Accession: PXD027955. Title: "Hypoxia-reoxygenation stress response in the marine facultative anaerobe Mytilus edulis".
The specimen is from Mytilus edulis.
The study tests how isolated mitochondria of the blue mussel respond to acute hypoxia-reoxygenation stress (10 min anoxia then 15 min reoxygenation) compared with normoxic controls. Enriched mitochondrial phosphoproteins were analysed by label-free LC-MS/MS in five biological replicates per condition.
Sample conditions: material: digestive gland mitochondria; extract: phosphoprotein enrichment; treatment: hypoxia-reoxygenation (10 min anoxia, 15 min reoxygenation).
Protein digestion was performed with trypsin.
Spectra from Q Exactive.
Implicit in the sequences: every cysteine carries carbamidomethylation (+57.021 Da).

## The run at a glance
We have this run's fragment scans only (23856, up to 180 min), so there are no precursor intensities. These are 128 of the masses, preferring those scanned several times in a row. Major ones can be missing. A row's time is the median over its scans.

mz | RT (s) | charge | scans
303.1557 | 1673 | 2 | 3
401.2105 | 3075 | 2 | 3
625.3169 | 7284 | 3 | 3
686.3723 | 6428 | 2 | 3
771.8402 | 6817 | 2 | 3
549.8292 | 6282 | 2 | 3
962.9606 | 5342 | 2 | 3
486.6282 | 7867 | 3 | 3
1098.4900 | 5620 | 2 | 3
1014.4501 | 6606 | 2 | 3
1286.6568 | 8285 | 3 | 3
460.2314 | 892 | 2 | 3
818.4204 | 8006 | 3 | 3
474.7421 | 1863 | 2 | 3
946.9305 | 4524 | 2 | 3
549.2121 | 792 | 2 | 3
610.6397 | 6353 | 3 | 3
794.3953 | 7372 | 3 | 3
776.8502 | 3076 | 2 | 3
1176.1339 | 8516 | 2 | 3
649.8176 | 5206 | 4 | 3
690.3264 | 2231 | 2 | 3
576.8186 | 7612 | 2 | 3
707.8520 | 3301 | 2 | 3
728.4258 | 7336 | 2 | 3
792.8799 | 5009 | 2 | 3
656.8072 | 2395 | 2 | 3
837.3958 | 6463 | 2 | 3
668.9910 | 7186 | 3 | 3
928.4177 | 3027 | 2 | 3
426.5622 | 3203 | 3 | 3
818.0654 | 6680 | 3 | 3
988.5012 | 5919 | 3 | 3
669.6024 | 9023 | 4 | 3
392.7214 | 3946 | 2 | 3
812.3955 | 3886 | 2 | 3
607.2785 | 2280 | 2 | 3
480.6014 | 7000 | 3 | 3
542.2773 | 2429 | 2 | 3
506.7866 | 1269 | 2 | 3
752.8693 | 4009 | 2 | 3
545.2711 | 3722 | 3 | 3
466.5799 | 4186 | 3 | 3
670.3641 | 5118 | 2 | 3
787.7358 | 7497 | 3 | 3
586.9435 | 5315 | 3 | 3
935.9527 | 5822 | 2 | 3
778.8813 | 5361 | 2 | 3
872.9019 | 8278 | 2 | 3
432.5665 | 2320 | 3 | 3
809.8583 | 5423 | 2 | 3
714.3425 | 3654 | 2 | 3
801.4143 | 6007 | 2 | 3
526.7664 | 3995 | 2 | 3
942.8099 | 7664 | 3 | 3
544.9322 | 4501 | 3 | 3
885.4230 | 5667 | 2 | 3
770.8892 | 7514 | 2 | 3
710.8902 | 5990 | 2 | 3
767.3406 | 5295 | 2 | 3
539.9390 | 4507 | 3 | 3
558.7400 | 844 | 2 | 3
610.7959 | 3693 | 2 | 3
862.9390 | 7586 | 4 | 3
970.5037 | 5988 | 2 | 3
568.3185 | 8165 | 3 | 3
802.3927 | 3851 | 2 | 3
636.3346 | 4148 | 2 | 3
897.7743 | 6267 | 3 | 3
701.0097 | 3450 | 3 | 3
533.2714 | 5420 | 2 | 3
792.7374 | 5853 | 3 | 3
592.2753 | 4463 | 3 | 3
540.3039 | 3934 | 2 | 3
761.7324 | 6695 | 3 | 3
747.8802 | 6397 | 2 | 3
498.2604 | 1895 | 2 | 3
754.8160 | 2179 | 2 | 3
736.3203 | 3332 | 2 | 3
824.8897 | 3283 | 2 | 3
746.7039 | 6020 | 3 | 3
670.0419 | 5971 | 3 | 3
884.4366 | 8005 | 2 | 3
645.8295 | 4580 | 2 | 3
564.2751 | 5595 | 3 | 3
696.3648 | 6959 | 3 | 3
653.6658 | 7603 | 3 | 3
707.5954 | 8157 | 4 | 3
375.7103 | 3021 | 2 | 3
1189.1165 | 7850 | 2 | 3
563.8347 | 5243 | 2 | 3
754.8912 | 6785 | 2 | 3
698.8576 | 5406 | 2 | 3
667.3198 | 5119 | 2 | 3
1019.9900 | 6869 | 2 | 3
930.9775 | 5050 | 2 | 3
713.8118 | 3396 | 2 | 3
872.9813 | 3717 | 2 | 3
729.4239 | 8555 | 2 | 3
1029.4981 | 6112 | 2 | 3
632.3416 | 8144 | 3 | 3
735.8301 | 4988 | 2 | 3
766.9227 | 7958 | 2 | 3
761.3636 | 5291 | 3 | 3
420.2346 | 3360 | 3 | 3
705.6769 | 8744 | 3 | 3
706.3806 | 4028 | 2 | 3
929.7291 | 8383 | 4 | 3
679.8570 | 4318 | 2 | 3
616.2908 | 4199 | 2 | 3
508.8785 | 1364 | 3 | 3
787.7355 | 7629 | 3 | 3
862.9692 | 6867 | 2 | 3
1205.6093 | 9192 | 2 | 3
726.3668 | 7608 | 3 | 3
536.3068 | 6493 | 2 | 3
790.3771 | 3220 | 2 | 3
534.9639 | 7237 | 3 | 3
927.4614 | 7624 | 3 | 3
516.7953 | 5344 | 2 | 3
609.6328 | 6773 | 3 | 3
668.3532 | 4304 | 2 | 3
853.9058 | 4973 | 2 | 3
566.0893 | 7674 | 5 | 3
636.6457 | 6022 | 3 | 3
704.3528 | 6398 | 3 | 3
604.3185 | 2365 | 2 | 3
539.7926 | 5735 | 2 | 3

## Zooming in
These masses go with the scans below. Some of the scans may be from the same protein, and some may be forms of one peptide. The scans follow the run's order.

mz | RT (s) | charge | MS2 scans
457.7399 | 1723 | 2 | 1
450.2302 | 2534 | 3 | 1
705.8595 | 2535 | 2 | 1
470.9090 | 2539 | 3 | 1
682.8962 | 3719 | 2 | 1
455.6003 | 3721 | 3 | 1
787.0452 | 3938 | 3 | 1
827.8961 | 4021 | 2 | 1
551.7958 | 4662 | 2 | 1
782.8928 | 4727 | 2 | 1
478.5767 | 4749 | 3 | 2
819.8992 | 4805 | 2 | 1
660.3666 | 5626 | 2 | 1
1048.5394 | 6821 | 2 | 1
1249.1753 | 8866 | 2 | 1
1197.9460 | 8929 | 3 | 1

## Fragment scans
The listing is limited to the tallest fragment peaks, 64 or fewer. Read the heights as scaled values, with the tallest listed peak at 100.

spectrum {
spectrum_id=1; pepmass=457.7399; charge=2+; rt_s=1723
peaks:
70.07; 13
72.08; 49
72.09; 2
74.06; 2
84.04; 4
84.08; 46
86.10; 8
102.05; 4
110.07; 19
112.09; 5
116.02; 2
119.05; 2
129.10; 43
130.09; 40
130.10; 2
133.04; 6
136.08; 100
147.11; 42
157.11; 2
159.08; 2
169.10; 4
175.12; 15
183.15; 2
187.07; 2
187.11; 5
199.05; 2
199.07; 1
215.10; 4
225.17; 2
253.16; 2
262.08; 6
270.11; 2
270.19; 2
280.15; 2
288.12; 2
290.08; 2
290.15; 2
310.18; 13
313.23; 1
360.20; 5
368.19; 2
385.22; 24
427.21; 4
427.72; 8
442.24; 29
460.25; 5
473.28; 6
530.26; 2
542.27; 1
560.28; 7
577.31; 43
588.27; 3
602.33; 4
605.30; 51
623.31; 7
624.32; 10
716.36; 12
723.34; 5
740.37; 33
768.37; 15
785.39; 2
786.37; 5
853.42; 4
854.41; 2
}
Leading candidate: RLDGYYK (firm)
Peaks accounted for: 84.08 is immonium K-17, 86.10 is immonium L/I, 112.09 is immonium R-17, 129.10 is y1-18, 130.09 is y1-17, 136.08 is immonium Y, 147.11 is y1, 253.16 is b2-17, 270.19 is b2, 310.18 is y2, 368.19 is b3-17, 385.22 is b3, 442.24 is b4, 530.26 is y4, 577.31 is a5, 588.27 is b5-17, 605.30 is b5, 740.37 is a6, 768.37 is b6

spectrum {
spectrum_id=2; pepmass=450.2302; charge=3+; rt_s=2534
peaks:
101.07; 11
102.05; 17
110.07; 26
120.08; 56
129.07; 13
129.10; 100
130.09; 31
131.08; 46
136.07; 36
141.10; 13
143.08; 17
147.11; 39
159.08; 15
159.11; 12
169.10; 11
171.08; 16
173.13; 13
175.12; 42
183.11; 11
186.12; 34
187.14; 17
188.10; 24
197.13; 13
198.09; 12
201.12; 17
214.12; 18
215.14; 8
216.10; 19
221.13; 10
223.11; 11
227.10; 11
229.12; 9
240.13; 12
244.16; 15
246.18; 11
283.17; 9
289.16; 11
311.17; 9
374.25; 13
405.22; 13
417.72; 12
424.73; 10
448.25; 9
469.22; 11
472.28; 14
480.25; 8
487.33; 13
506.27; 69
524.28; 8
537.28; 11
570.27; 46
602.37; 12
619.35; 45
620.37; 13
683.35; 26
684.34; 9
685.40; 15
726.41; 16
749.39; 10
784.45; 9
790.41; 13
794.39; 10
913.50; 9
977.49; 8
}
Leading candidate: SANVEVM(ox)DIAKR (good)
Peaks accounted for: 102.05 is immonium E, 131.08 is a2, 159.08 is b2, 175.12 is y1, 374.25 is y3, 424.73 is y7^2, 480.25 is y8-18^2, 487.33 is y4, 749.39 is y6, 913.50 is y8-64, 977.49 is y8

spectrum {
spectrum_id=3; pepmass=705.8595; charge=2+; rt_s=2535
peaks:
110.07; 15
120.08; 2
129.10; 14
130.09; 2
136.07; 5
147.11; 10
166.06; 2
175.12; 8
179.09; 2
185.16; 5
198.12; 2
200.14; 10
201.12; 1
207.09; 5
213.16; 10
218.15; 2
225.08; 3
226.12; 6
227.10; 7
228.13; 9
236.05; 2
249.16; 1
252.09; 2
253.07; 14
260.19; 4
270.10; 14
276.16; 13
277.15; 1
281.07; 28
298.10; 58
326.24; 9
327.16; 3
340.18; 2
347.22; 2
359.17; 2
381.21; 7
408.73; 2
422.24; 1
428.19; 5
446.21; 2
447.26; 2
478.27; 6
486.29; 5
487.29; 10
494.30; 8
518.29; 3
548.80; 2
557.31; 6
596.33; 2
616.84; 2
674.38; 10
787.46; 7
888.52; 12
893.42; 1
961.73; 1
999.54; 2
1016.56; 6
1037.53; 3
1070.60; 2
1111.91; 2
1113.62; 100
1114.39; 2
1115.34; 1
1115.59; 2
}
Leading candidate: CHPQTIGVIETR (firm)
Peaks accounted for: 110.07 is immonium H, 175.12 is y1, 185.16 is internal-VI-28, 198.12 is internal-PQ-28, 213.16 is internal-VI, 226.12 is internal-PQ, 270.10 is a2, 276.16 is y2, 298.10 is b2, 327.16 is internal-PQT, 518.29 is y4, 548.80 is y10-17^2, 557.31 is y10^2, 596.33 is internal-PQTIGV, 616.84 is y11-18^2, 674.38 is y6, 787.46 is y7, 888.52 is y8, 893.42 is b8, 999.54 is y9-17, 1016.56 is y9, 1113.62 is y10

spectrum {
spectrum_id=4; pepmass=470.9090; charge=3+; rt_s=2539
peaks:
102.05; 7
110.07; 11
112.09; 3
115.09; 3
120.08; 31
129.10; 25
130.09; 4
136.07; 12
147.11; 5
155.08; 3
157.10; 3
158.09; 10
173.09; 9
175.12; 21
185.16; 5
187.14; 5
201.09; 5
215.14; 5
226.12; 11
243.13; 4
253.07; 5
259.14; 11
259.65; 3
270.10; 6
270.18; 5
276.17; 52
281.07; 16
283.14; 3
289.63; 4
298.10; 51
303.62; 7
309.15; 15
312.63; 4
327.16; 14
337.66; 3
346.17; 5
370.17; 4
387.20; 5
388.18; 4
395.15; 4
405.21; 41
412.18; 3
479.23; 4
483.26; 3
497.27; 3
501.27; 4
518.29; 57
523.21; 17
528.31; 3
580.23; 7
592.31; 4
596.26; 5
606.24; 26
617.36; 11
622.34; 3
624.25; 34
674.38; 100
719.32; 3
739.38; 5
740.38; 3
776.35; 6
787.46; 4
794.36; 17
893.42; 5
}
Same neutral mass as scan 3, at another charge and at about the same time. The peaks in common include scan 3's b2, b8, y1, y2, y4, y6 and y7.
Leading candidate: CHPQTIGVIETR (firm)
Peaks accounted for: 102.05 is immonium E, 110.07 is immonium H, 112.09 is immonium R-17, 129.10 is internal-GV-28, 157.10 is internal-GV, 158.09 is y1-17, 175.12 is y1, 187.14 is internal-TI-28, 215.14 is internal-TI, 226.12 is internal-PQ, 243.13 is internal-IE, 259.14 is y2-17, 259.65 is y4^2, 270.10 is a2, 270.18 is internal-IGV, 276.17 is y2, 298.10 is b2, 303.62 is b5-18^2, 309.15 is internal-PQT-18, 312.63 is b5^2, 327.16 is internal-PQT, 387.20 is y3-18, 388.18 is y3-17, 395.15 is b3, 405.21 is y3, 497.27 is internal-PQTIG, 501.27 is y4-17, 518.29 is y4, 523.21 is b4, 596.26 is a5, 606.24 is b5-18, 617.36 is y5, 624.25 is b5, 674.38 is y6, 719.32 is b6-18, 776.35 is b7-18, 787.46 is y7, 794.36 is b7, 893.42 is b8

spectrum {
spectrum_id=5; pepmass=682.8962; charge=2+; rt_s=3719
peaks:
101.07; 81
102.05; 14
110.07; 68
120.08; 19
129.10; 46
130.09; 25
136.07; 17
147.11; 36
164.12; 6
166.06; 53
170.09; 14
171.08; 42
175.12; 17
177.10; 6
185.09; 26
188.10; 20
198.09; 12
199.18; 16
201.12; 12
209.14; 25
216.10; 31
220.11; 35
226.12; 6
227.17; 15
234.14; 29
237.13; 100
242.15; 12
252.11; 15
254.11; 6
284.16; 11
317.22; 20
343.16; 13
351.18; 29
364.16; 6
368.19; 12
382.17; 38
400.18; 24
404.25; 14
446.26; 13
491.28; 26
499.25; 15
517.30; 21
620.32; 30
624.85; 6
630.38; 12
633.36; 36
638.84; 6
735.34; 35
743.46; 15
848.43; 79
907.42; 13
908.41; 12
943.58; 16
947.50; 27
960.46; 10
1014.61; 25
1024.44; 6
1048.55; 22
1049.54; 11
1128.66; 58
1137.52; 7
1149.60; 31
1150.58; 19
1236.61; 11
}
Leading candidate: VHNATVILAEGLK (firm)
Peaks accounted for: 102.05 is immonium E, 110.07 is immonium H, 129.10 is y1-18, 130.09 is y1-17, 147.11 is y1, 209.14 is a2, 237.13 is b2, 317.22 is y3, 351.18 is b3, 446.26 is y4, 517.30 is y5, 624.85 is y12-17^2, 630.38 is y6, 633.36 is y12^2, 743.46 is y7, 943.58 is y9, 1014.61 is y10, 1128.66 is y11

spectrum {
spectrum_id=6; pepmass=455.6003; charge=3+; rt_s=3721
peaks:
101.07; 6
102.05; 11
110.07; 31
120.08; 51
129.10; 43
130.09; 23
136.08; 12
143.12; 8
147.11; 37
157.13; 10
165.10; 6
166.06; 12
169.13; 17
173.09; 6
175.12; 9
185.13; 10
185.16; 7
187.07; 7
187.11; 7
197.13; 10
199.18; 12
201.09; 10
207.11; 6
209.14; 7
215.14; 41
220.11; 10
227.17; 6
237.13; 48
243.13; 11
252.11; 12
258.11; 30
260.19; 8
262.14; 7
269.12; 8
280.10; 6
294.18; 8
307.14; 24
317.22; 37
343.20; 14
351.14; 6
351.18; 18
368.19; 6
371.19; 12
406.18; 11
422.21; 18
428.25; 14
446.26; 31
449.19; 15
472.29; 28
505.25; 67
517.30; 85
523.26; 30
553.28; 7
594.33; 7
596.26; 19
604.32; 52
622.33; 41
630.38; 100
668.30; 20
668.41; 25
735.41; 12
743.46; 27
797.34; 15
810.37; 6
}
The same neutral mass as scan 5, in a different charge state and at about the same time. Recurring here: scan 5's b2, b3, y1, y3, y4, y5, y6 and y7.
Leading candidate: VHNATVILAEGLK (firm)
Peaks accounted for: 102.05 is immonium E, 110.07 is immonium H, 129.10 is y1-18, 130.09 is y1-17, 147.11 is y1, 157.13 is internal-LA-28, 173.09 is internal-AT, 185.13 is internal-LA, 187.07 is internal-EG, 199.18 is internal-IL-28, 201.09 is internal-AE, 209.14 is a2, 227.17 is internal-IL, 237.13 is b2, 252.11 is internal-HN, 258.11 is internal-AEG, 260.19 is y2, 317.22 is y3, 351.18 is b3, 371.19 is internal-LAEG, 422.21 is b4, 428.25 is y4-18, 446.26 is y4, 505.25 is b5-18, 517.30 is y5, 523.26 is b5, 594.33 is a6, 604.32 is b6-18, 622.33 is b6, 630.38 is y6, 735.41 is b7, 743.46 is y7

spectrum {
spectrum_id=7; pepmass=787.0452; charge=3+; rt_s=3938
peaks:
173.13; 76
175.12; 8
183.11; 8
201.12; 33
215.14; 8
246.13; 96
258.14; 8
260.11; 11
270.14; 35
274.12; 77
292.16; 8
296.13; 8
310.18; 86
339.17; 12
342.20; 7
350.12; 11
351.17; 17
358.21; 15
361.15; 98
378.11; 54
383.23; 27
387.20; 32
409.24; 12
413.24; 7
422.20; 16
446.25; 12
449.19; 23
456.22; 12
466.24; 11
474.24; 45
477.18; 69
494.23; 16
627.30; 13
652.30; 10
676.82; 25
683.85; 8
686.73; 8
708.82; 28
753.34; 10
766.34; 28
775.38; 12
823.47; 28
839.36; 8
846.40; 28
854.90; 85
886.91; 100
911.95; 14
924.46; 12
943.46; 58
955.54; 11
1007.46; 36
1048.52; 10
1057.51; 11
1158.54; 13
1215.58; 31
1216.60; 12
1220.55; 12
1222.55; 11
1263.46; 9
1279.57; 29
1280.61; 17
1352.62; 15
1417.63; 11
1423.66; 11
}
Leading candidate: TVCLIPTSAHGTNPASAQMAGM(ox)K (firm)
Peaks accounted for: 173.13 is a2, 183.11 is b2-18, 201.12 is b2, 260.11 is internal-MAG, 296.13 is internal-SAH, 351.17 is y3, 358.21 is y4-64, 361.15 is b3, 387.20 is internal-CLI, 422.20 is y4, 456.22 is b4-18, 474.24 is b4, 494.23 is internal-PTSAH, 676.82 is y14-64^2, 708.82 is y14^2, 775.38 is y8-64, 839.36 is y8, 854.90 is y18-64^2, 886.91 is y18^2, 943.46 is y10-64, 1007.46 is y10, 1057.51 is y11-64, 1215.58 is y13-64, 1222.55 is y12, 1279.57 is y13, 1423.66 is y15-64

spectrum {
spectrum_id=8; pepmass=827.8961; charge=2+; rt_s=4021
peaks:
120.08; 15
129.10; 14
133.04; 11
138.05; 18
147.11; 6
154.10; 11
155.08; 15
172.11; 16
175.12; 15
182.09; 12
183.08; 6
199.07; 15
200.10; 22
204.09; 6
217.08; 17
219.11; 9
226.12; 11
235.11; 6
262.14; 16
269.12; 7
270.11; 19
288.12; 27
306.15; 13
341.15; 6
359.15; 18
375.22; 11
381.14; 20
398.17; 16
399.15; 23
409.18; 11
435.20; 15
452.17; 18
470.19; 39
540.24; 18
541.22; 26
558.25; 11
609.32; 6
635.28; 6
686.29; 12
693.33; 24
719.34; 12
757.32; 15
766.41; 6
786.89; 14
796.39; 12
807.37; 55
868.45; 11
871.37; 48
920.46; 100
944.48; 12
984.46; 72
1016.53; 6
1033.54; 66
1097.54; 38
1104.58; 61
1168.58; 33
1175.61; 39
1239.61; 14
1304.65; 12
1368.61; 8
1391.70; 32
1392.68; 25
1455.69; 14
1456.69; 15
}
Leading candidate: QASEAAILNANYM(ox)SR (firm)
Peaks accounted for: 172.11 is a2, 175.12 is y1, 182.09 is b2-18, 183.08 is b2-17, 200.10 is b2, 269.12 is b3-18, 270.11 is b3-17, 288.12 is internal-ASE, 359.15 is internal-ASEA, 398.17 is b4-18, 399.15 is b4-17, 409.18 is y3, 470.19 is b5-17, 540.24 is b6-18, 541.22 is b6-17, 558.25 is b6, 686.29 is y5, 693.33 is y6-64, 719.34 is y13-18^2, 757.32 is y6, 766.41 is b8-18, 807.37 is y7-64, 871.37 is y7, 920.46 is y8-64, 984.46 is y8, 1033.54 is y9-64, 1097.54 is y9, 1104.58 is y10-64, 1168.58 is y10, 1175.61 is y11-64, 1239.61 is y11, 1304.65 is y12-64, 1391.70 is y13-64, 1455.69 is y13, 1456.69 is y13 isotope

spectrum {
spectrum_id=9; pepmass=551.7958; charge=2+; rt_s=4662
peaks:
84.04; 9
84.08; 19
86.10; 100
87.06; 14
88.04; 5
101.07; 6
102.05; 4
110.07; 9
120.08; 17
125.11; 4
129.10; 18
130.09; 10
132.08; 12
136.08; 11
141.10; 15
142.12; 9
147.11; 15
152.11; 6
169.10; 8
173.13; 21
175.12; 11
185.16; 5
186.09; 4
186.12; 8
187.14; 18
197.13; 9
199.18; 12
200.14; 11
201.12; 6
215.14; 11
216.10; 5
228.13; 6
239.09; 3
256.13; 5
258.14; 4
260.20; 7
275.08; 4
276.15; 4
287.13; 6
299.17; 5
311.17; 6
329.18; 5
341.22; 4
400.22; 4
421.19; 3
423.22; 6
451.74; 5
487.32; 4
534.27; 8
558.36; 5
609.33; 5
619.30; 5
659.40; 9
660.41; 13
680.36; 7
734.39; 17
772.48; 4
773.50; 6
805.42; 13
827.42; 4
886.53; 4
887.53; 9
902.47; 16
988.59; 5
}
Leading candidate: TVPASILMDR (good)
Peaks accounted for: 86.10 is immonium L/I, 88.04 is immonium D, 173.13 is a2, 175.12 is y1, 201.12 is b2, 256.13 is internal-PAS, 421.19 is y3, 451.74 is y8^2, 534.27 is y4, 734.39 is y6, 805.42 is y7, 902.47 is y8

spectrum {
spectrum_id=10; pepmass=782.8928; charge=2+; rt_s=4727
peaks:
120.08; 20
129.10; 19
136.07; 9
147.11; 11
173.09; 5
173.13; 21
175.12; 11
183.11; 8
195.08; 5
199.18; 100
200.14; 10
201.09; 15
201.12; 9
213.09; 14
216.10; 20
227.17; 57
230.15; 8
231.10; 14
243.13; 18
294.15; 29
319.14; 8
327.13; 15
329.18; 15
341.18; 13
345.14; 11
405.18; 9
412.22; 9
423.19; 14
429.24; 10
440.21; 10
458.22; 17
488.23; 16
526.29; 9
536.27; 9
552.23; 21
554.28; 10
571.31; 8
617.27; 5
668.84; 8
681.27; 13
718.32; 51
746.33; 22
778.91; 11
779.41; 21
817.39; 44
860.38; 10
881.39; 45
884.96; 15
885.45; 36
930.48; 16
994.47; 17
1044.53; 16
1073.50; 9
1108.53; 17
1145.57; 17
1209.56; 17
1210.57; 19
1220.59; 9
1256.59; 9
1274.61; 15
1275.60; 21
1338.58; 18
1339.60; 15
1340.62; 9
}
Leading candidate: not identified

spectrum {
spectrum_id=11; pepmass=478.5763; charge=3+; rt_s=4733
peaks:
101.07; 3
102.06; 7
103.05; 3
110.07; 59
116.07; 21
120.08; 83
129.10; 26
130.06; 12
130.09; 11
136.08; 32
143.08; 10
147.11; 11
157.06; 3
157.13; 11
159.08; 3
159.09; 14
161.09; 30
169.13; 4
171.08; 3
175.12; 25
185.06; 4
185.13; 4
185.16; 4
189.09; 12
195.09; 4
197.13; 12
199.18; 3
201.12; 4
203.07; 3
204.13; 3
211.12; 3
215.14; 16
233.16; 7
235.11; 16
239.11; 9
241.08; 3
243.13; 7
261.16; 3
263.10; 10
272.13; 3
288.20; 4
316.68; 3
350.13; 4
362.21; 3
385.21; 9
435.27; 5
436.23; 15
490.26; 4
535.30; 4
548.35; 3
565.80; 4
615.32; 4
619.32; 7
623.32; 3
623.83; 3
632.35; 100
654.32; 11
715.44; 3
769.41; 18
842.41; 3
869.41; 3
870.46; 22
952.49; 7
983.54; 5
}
Leading candidate: TSDFLTHPVFNR (firm)
Peaks accounted for: 110.07 is immonium H, 120.08 is immonium F, 161.09 is a2, 169.13 is internal-PV-28, 171.08 is b2-18, 175.12 is y1, 185.06 is internal-SD-18, 189.09 is b2, 197.13 is internal-PV, 203.07 is internal-SD, 211.12 is internal-TH-28, 215.14 is internal-LT, 233.16 is internal-FL-28, 235.11 is internal-DF-28, 239.11 is internal-TH, 261.16 is internal-FL, 263.10 is internal-DF, 272.13 is y2-17, 316.68 is y5^2, 350.13 is internal-SDF, 362.21 is internal-FLT, 385.21 is y6^2, 436.23 is y3, 535.30 is y4, 565.80 is y9^2, 615.32 is y5-17, 623.32 is y10^2, 623.83 is y10^2 isotope, 632.35 is y5, 769.41 is y6, 870.46 is y7, 983.54 is y8

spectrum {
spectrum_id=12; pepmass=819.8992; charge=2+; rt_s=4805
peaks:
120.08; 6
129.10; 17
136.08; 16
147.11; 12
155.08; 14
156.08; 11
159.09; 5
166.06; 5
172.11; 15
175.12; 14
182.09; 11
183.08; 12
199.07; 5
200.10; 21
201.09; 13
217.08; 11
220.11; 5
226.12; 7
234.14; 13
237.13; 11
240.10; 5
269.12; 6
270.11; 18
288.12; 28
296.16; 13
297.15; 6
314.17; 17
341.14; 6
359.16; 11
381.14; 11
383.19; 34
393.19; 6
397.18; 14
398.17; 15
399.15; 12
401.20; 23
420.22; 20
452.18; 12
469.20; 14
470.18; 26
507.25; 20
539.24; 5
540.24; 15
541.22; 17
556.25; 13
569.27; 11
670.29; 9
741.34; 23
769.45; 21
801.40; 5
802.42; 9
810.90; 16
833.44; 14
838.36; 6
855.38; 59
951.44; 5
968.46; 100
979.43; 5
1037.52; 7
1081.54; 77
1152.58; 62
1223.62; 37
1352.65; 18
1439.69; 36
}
Against scan 8, the neutral mass is about 15.99 Da lighter. The peaks in common include scan 8's b2 and y1. Shifted by that mass: scan 8's y3 to 393.19, y6 to 741.34, y7 to 855.38, y8 to 968.46, y9 to 1081.54.
Leading candidate: QASEAAILNANYMSR (firm)
Peaks accounted for: 136.08 is immonium Y, 172.11 is a2, 175.12 is y1, 182.09 is b2-18, 183.08 is b2-17, 199.07 is internal-SE-18, 200.10 is b2, 201.09 is internal-EA, 217.08 is internal-SE, 269.12 is b3-18, 270.11 is b3-17, 288.12 is internal-ASE, 359.16 is internal-ASEA, 393.19 is y3, 398.17 is b4-18, 399.15 is b4-17, 469.20 is b5-18, 470.18 is b5-17, 540.24 is b6-18, 541.22 is b6-17, 556.25 is y4, 741.34 is y6, 810.90 is parent-18^2, 855.38 is y7, 968.46 is y8, 1081.54 is y9, 1152.58 is y10, 1223.62 is y11, 1352.65 is y12, 1439.69 is y13

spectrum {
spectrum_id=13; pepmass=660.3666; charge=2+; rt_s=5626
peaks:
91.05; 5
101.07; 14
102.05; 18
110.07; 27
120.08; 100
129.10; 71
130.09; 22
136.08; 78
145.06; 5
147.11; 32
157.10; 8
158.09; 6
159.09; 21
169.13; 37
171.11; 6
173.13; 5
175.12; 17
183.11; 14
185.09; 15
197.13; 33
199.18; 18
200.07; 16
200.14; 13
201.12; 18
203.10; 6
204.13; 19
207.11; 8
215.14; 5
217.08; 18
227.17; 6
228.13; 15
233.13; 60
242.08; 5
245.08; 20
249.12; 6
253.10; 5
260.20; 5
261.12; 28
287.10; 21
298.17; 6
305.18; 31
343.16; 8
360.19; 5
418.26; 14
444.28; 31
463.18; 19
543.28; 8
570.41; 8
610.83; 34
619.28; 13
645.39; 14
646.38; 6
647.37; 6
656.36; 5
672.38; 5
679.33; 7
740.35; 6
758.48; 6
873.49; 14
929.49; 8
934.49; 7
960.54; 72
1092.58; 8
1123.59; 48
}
Leading candidate: VPYSDINLLTGK (firm)
Peaks accounted for: 129.10 is y1-18, 130.09 is y1-17, 136.08 is immonium Y, 147.11 is y1, 169.13 is a2, 197.13 is b2, 204.13 is y2, 305.18 is y3, 343.16 is internal-DIN, 360.19 is b3, 418.26 is y4, 463.18 is internal-PYSD, 610.83 is y11^2, 645.39 is y6, 758.48 is y7, 873.49 is y8, 960.54 is y9, 1123.59 is y10

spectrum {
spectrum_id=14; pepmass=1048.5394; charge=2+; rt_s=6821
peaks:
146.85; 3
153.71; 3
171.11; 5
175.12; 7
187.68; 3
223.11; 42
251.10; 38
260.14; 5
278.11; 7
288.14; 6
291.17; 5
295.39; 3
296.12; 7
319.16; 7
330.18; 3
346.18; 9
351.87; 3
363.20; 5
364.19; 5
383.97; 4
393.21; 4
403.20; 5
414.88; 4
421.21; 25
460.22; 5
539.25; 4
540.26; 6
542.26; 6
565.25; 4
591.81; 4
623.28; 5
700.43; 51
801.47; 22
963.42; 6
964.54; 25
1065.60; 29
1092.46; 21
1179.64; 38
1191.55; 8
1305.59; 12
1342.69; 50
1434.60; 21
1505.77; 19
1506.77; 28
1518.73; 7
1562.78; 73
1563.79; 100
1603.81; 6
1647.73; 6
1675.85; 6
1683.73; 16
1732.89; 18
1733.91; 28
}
Leading candidate: SYIGIGYYNTYTPTTILR (firm)
Peaks accounted for: 171.11 is internal-IG, 175.12 is y1, 223.11 is a2, 251.10 is b2, 278.11 is internal-YN, 346.18 is b3-18, 364.19 is b3, 393.21 is a4, 403.20 is b4-18, 421.21 is b4, 700.43 is y6, 801.47 is y7, 964.54 is y8, 1065.60 is y9, 1179.64 is y10, 1342.69 is y11, 1505.77 is y12, 1506.77 is y12 isotope, 1562.78 is y13, 1563.79 is y13 isotope, 1675.85 is y14, 1732.89 is y15

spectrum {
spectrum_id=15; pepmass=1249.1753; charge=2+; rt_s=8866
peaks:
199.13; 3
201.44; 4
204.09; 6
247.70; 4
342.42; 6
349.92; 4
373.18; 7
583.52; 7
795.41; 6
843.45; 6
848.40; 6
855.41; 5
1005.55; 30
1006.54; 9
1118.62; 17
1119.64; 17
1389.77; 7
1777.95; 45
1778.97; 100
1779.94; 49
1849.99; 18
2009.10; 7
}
Leading candidate: SFGVVSAAPFGSSAILPISWAYIR picked at isotope +1 (tentative)
Peaks accounted for: 373.18 is b4-18, 795.41 is y6, 1005.55 is y8, 1118.62 is y9, 1389.77 is y12, 1777.95 is y16, 1778.97 is y16 isotope

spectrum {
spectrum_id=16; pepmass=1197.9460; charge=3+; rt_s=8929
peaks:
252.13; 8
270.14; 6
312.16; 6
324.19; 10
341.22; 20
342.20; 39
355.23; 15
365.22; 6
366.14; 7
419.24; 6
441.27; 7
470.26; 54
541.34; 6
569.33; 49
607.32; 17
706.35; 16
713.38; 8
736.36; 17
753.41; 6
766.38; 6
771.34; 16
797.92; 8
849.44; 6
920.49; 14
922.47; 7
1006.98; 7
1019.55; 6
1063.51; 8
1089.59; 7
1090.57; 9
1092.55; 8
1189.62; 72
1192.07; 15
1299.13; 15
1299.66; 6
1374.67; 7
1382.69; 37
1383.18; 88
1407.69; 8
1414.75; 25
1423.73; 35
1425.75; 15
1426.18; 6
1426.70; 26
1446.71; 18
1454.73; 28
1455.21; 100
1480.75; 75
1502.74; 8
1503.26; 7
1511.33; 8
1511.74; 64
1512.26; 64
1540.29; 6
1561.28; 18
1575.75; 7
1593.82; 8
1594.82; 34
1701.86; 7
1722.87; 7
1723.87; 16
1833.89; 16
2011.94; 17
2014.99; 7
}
Leading candidate: DLLQVIGSPATLEQ(deam)ICEEIGPHPTAAIESTPFR picked at isotope +1 (good)
Peaks accounted for: 252.13 is y4-17^2, 270.14 is internal-PAT, 324.19 is b3-18, 341.22 is internal-LQV, 342.20 is b3, 355.23 is internal-LLQ, 419.24 is y3, 470.26 is b4, 541.34 is a5, 569.33 is b5, 607.32 is y5, 736.36 is y6, 849.44 is y7, 920.49 is y8, 1092.55 is y10, 1189.62 is y11, 1192.07 is y21^2, 1299.13 is y23^2, 1374.67 is y25-17^2, 1383.18 is y25^2, 1423.73 is y13, 1426.70 is y26^2, 1446.71 is y27-17^2, 1455.21 is y27^2, 1480.75 is y14, 1502.74 is y28-18^2, 1511.74 is y28^2, 1561.28 is y29^2, 1593.82 is y15, 1594.82 is y15 isotope, 1722.87 is y16, 1723.87 is y16 isotope, 1833.89 is y17-18, 2011.94 is y18

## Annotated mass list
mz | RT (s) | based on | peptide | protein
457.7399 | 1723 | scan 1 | RLDGYYK | Glycine cleavage system P protein (A0A8S3R8L1)
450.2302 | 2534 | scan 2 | SANVEVM(ox)DIAKR | Glycine cleavage system P protein (A0A8S3R8L1)
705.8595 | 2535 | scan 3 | CHPQTIGVIETR | Glycine cleavage system P protein (A0A8S3R8L1)
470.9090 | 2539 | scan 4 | CHPQTIGVIETR | Glycine cleavage system P protein (A0A8S3R8L1)
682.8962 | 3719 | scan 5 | VHNATVILAEGLK | Glycine cleavage system P protein (A0A8S3R8L1)
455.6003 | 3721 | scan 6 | VHNATVILAEGLK | Glycine cleavage system P protein (A0A8S3R8L1)
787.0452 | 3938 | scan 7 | TVCLIPTSAHGTNPASAQMAGM(ox)K | Glycine cleavage system P protein (A0A8S3R8L1)
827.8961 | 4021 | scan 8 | QASEAAILNANYM(ox)SR | Glycine cleavage system P protein (A0A8S3R8L1)
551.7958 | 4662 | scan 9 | TVPASILMDR | Glycine cleavage system P protein (A0A8S3R8L1)
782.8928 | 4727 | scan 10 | not assigned | -
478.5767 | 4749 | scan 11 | TSDFLTHPVFNR | Glycine cleavage system P protein (A0A8S3R8L1)
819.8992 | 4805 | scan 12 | QASEAAILNANYMSR | Glycine cleavage system P protein (A0A8S3R8L1)
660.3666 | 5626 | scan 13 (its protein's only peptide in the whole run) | VPYSDINLLTGK | alpha-1,2-Mannosidase (A0A8S3TVB5) (rests on one peptide)
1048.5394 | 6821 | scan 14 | SYIGIGYYNTYTPTTILR | Glycine cleavage system P protein (A0A8S3R8L1)
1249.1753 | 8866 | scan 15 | SFGVVSAAPFGSSAILPISWAYIR picked at isotope +1 (uncertain) | Glycine cleavage system P protein (A0A8S3R8L1), if the peptide is right
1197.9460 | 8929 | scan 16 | DLLQVIGSPATLEQ(deam)ICEEIGPHPTAAIESTPFR picked at isotope +1 | Glycine cleavage system P protein (A0A8S3R8L1)

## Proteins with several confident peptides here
- Scans 1, 2, 3, 4, 5, 6, 7, 8, 9, 11, 12, 14 and 16: 10 peptides of Glycine cleavage system P protein (MEDL_18607, A0A8S3R8L1). These scans cover residues 76-85, 114-131, 207-218, 393-405, 465-497, 499-510, 625-647, 813-834 and 858-869 of its 973 residues. Scan 15 may belong here too.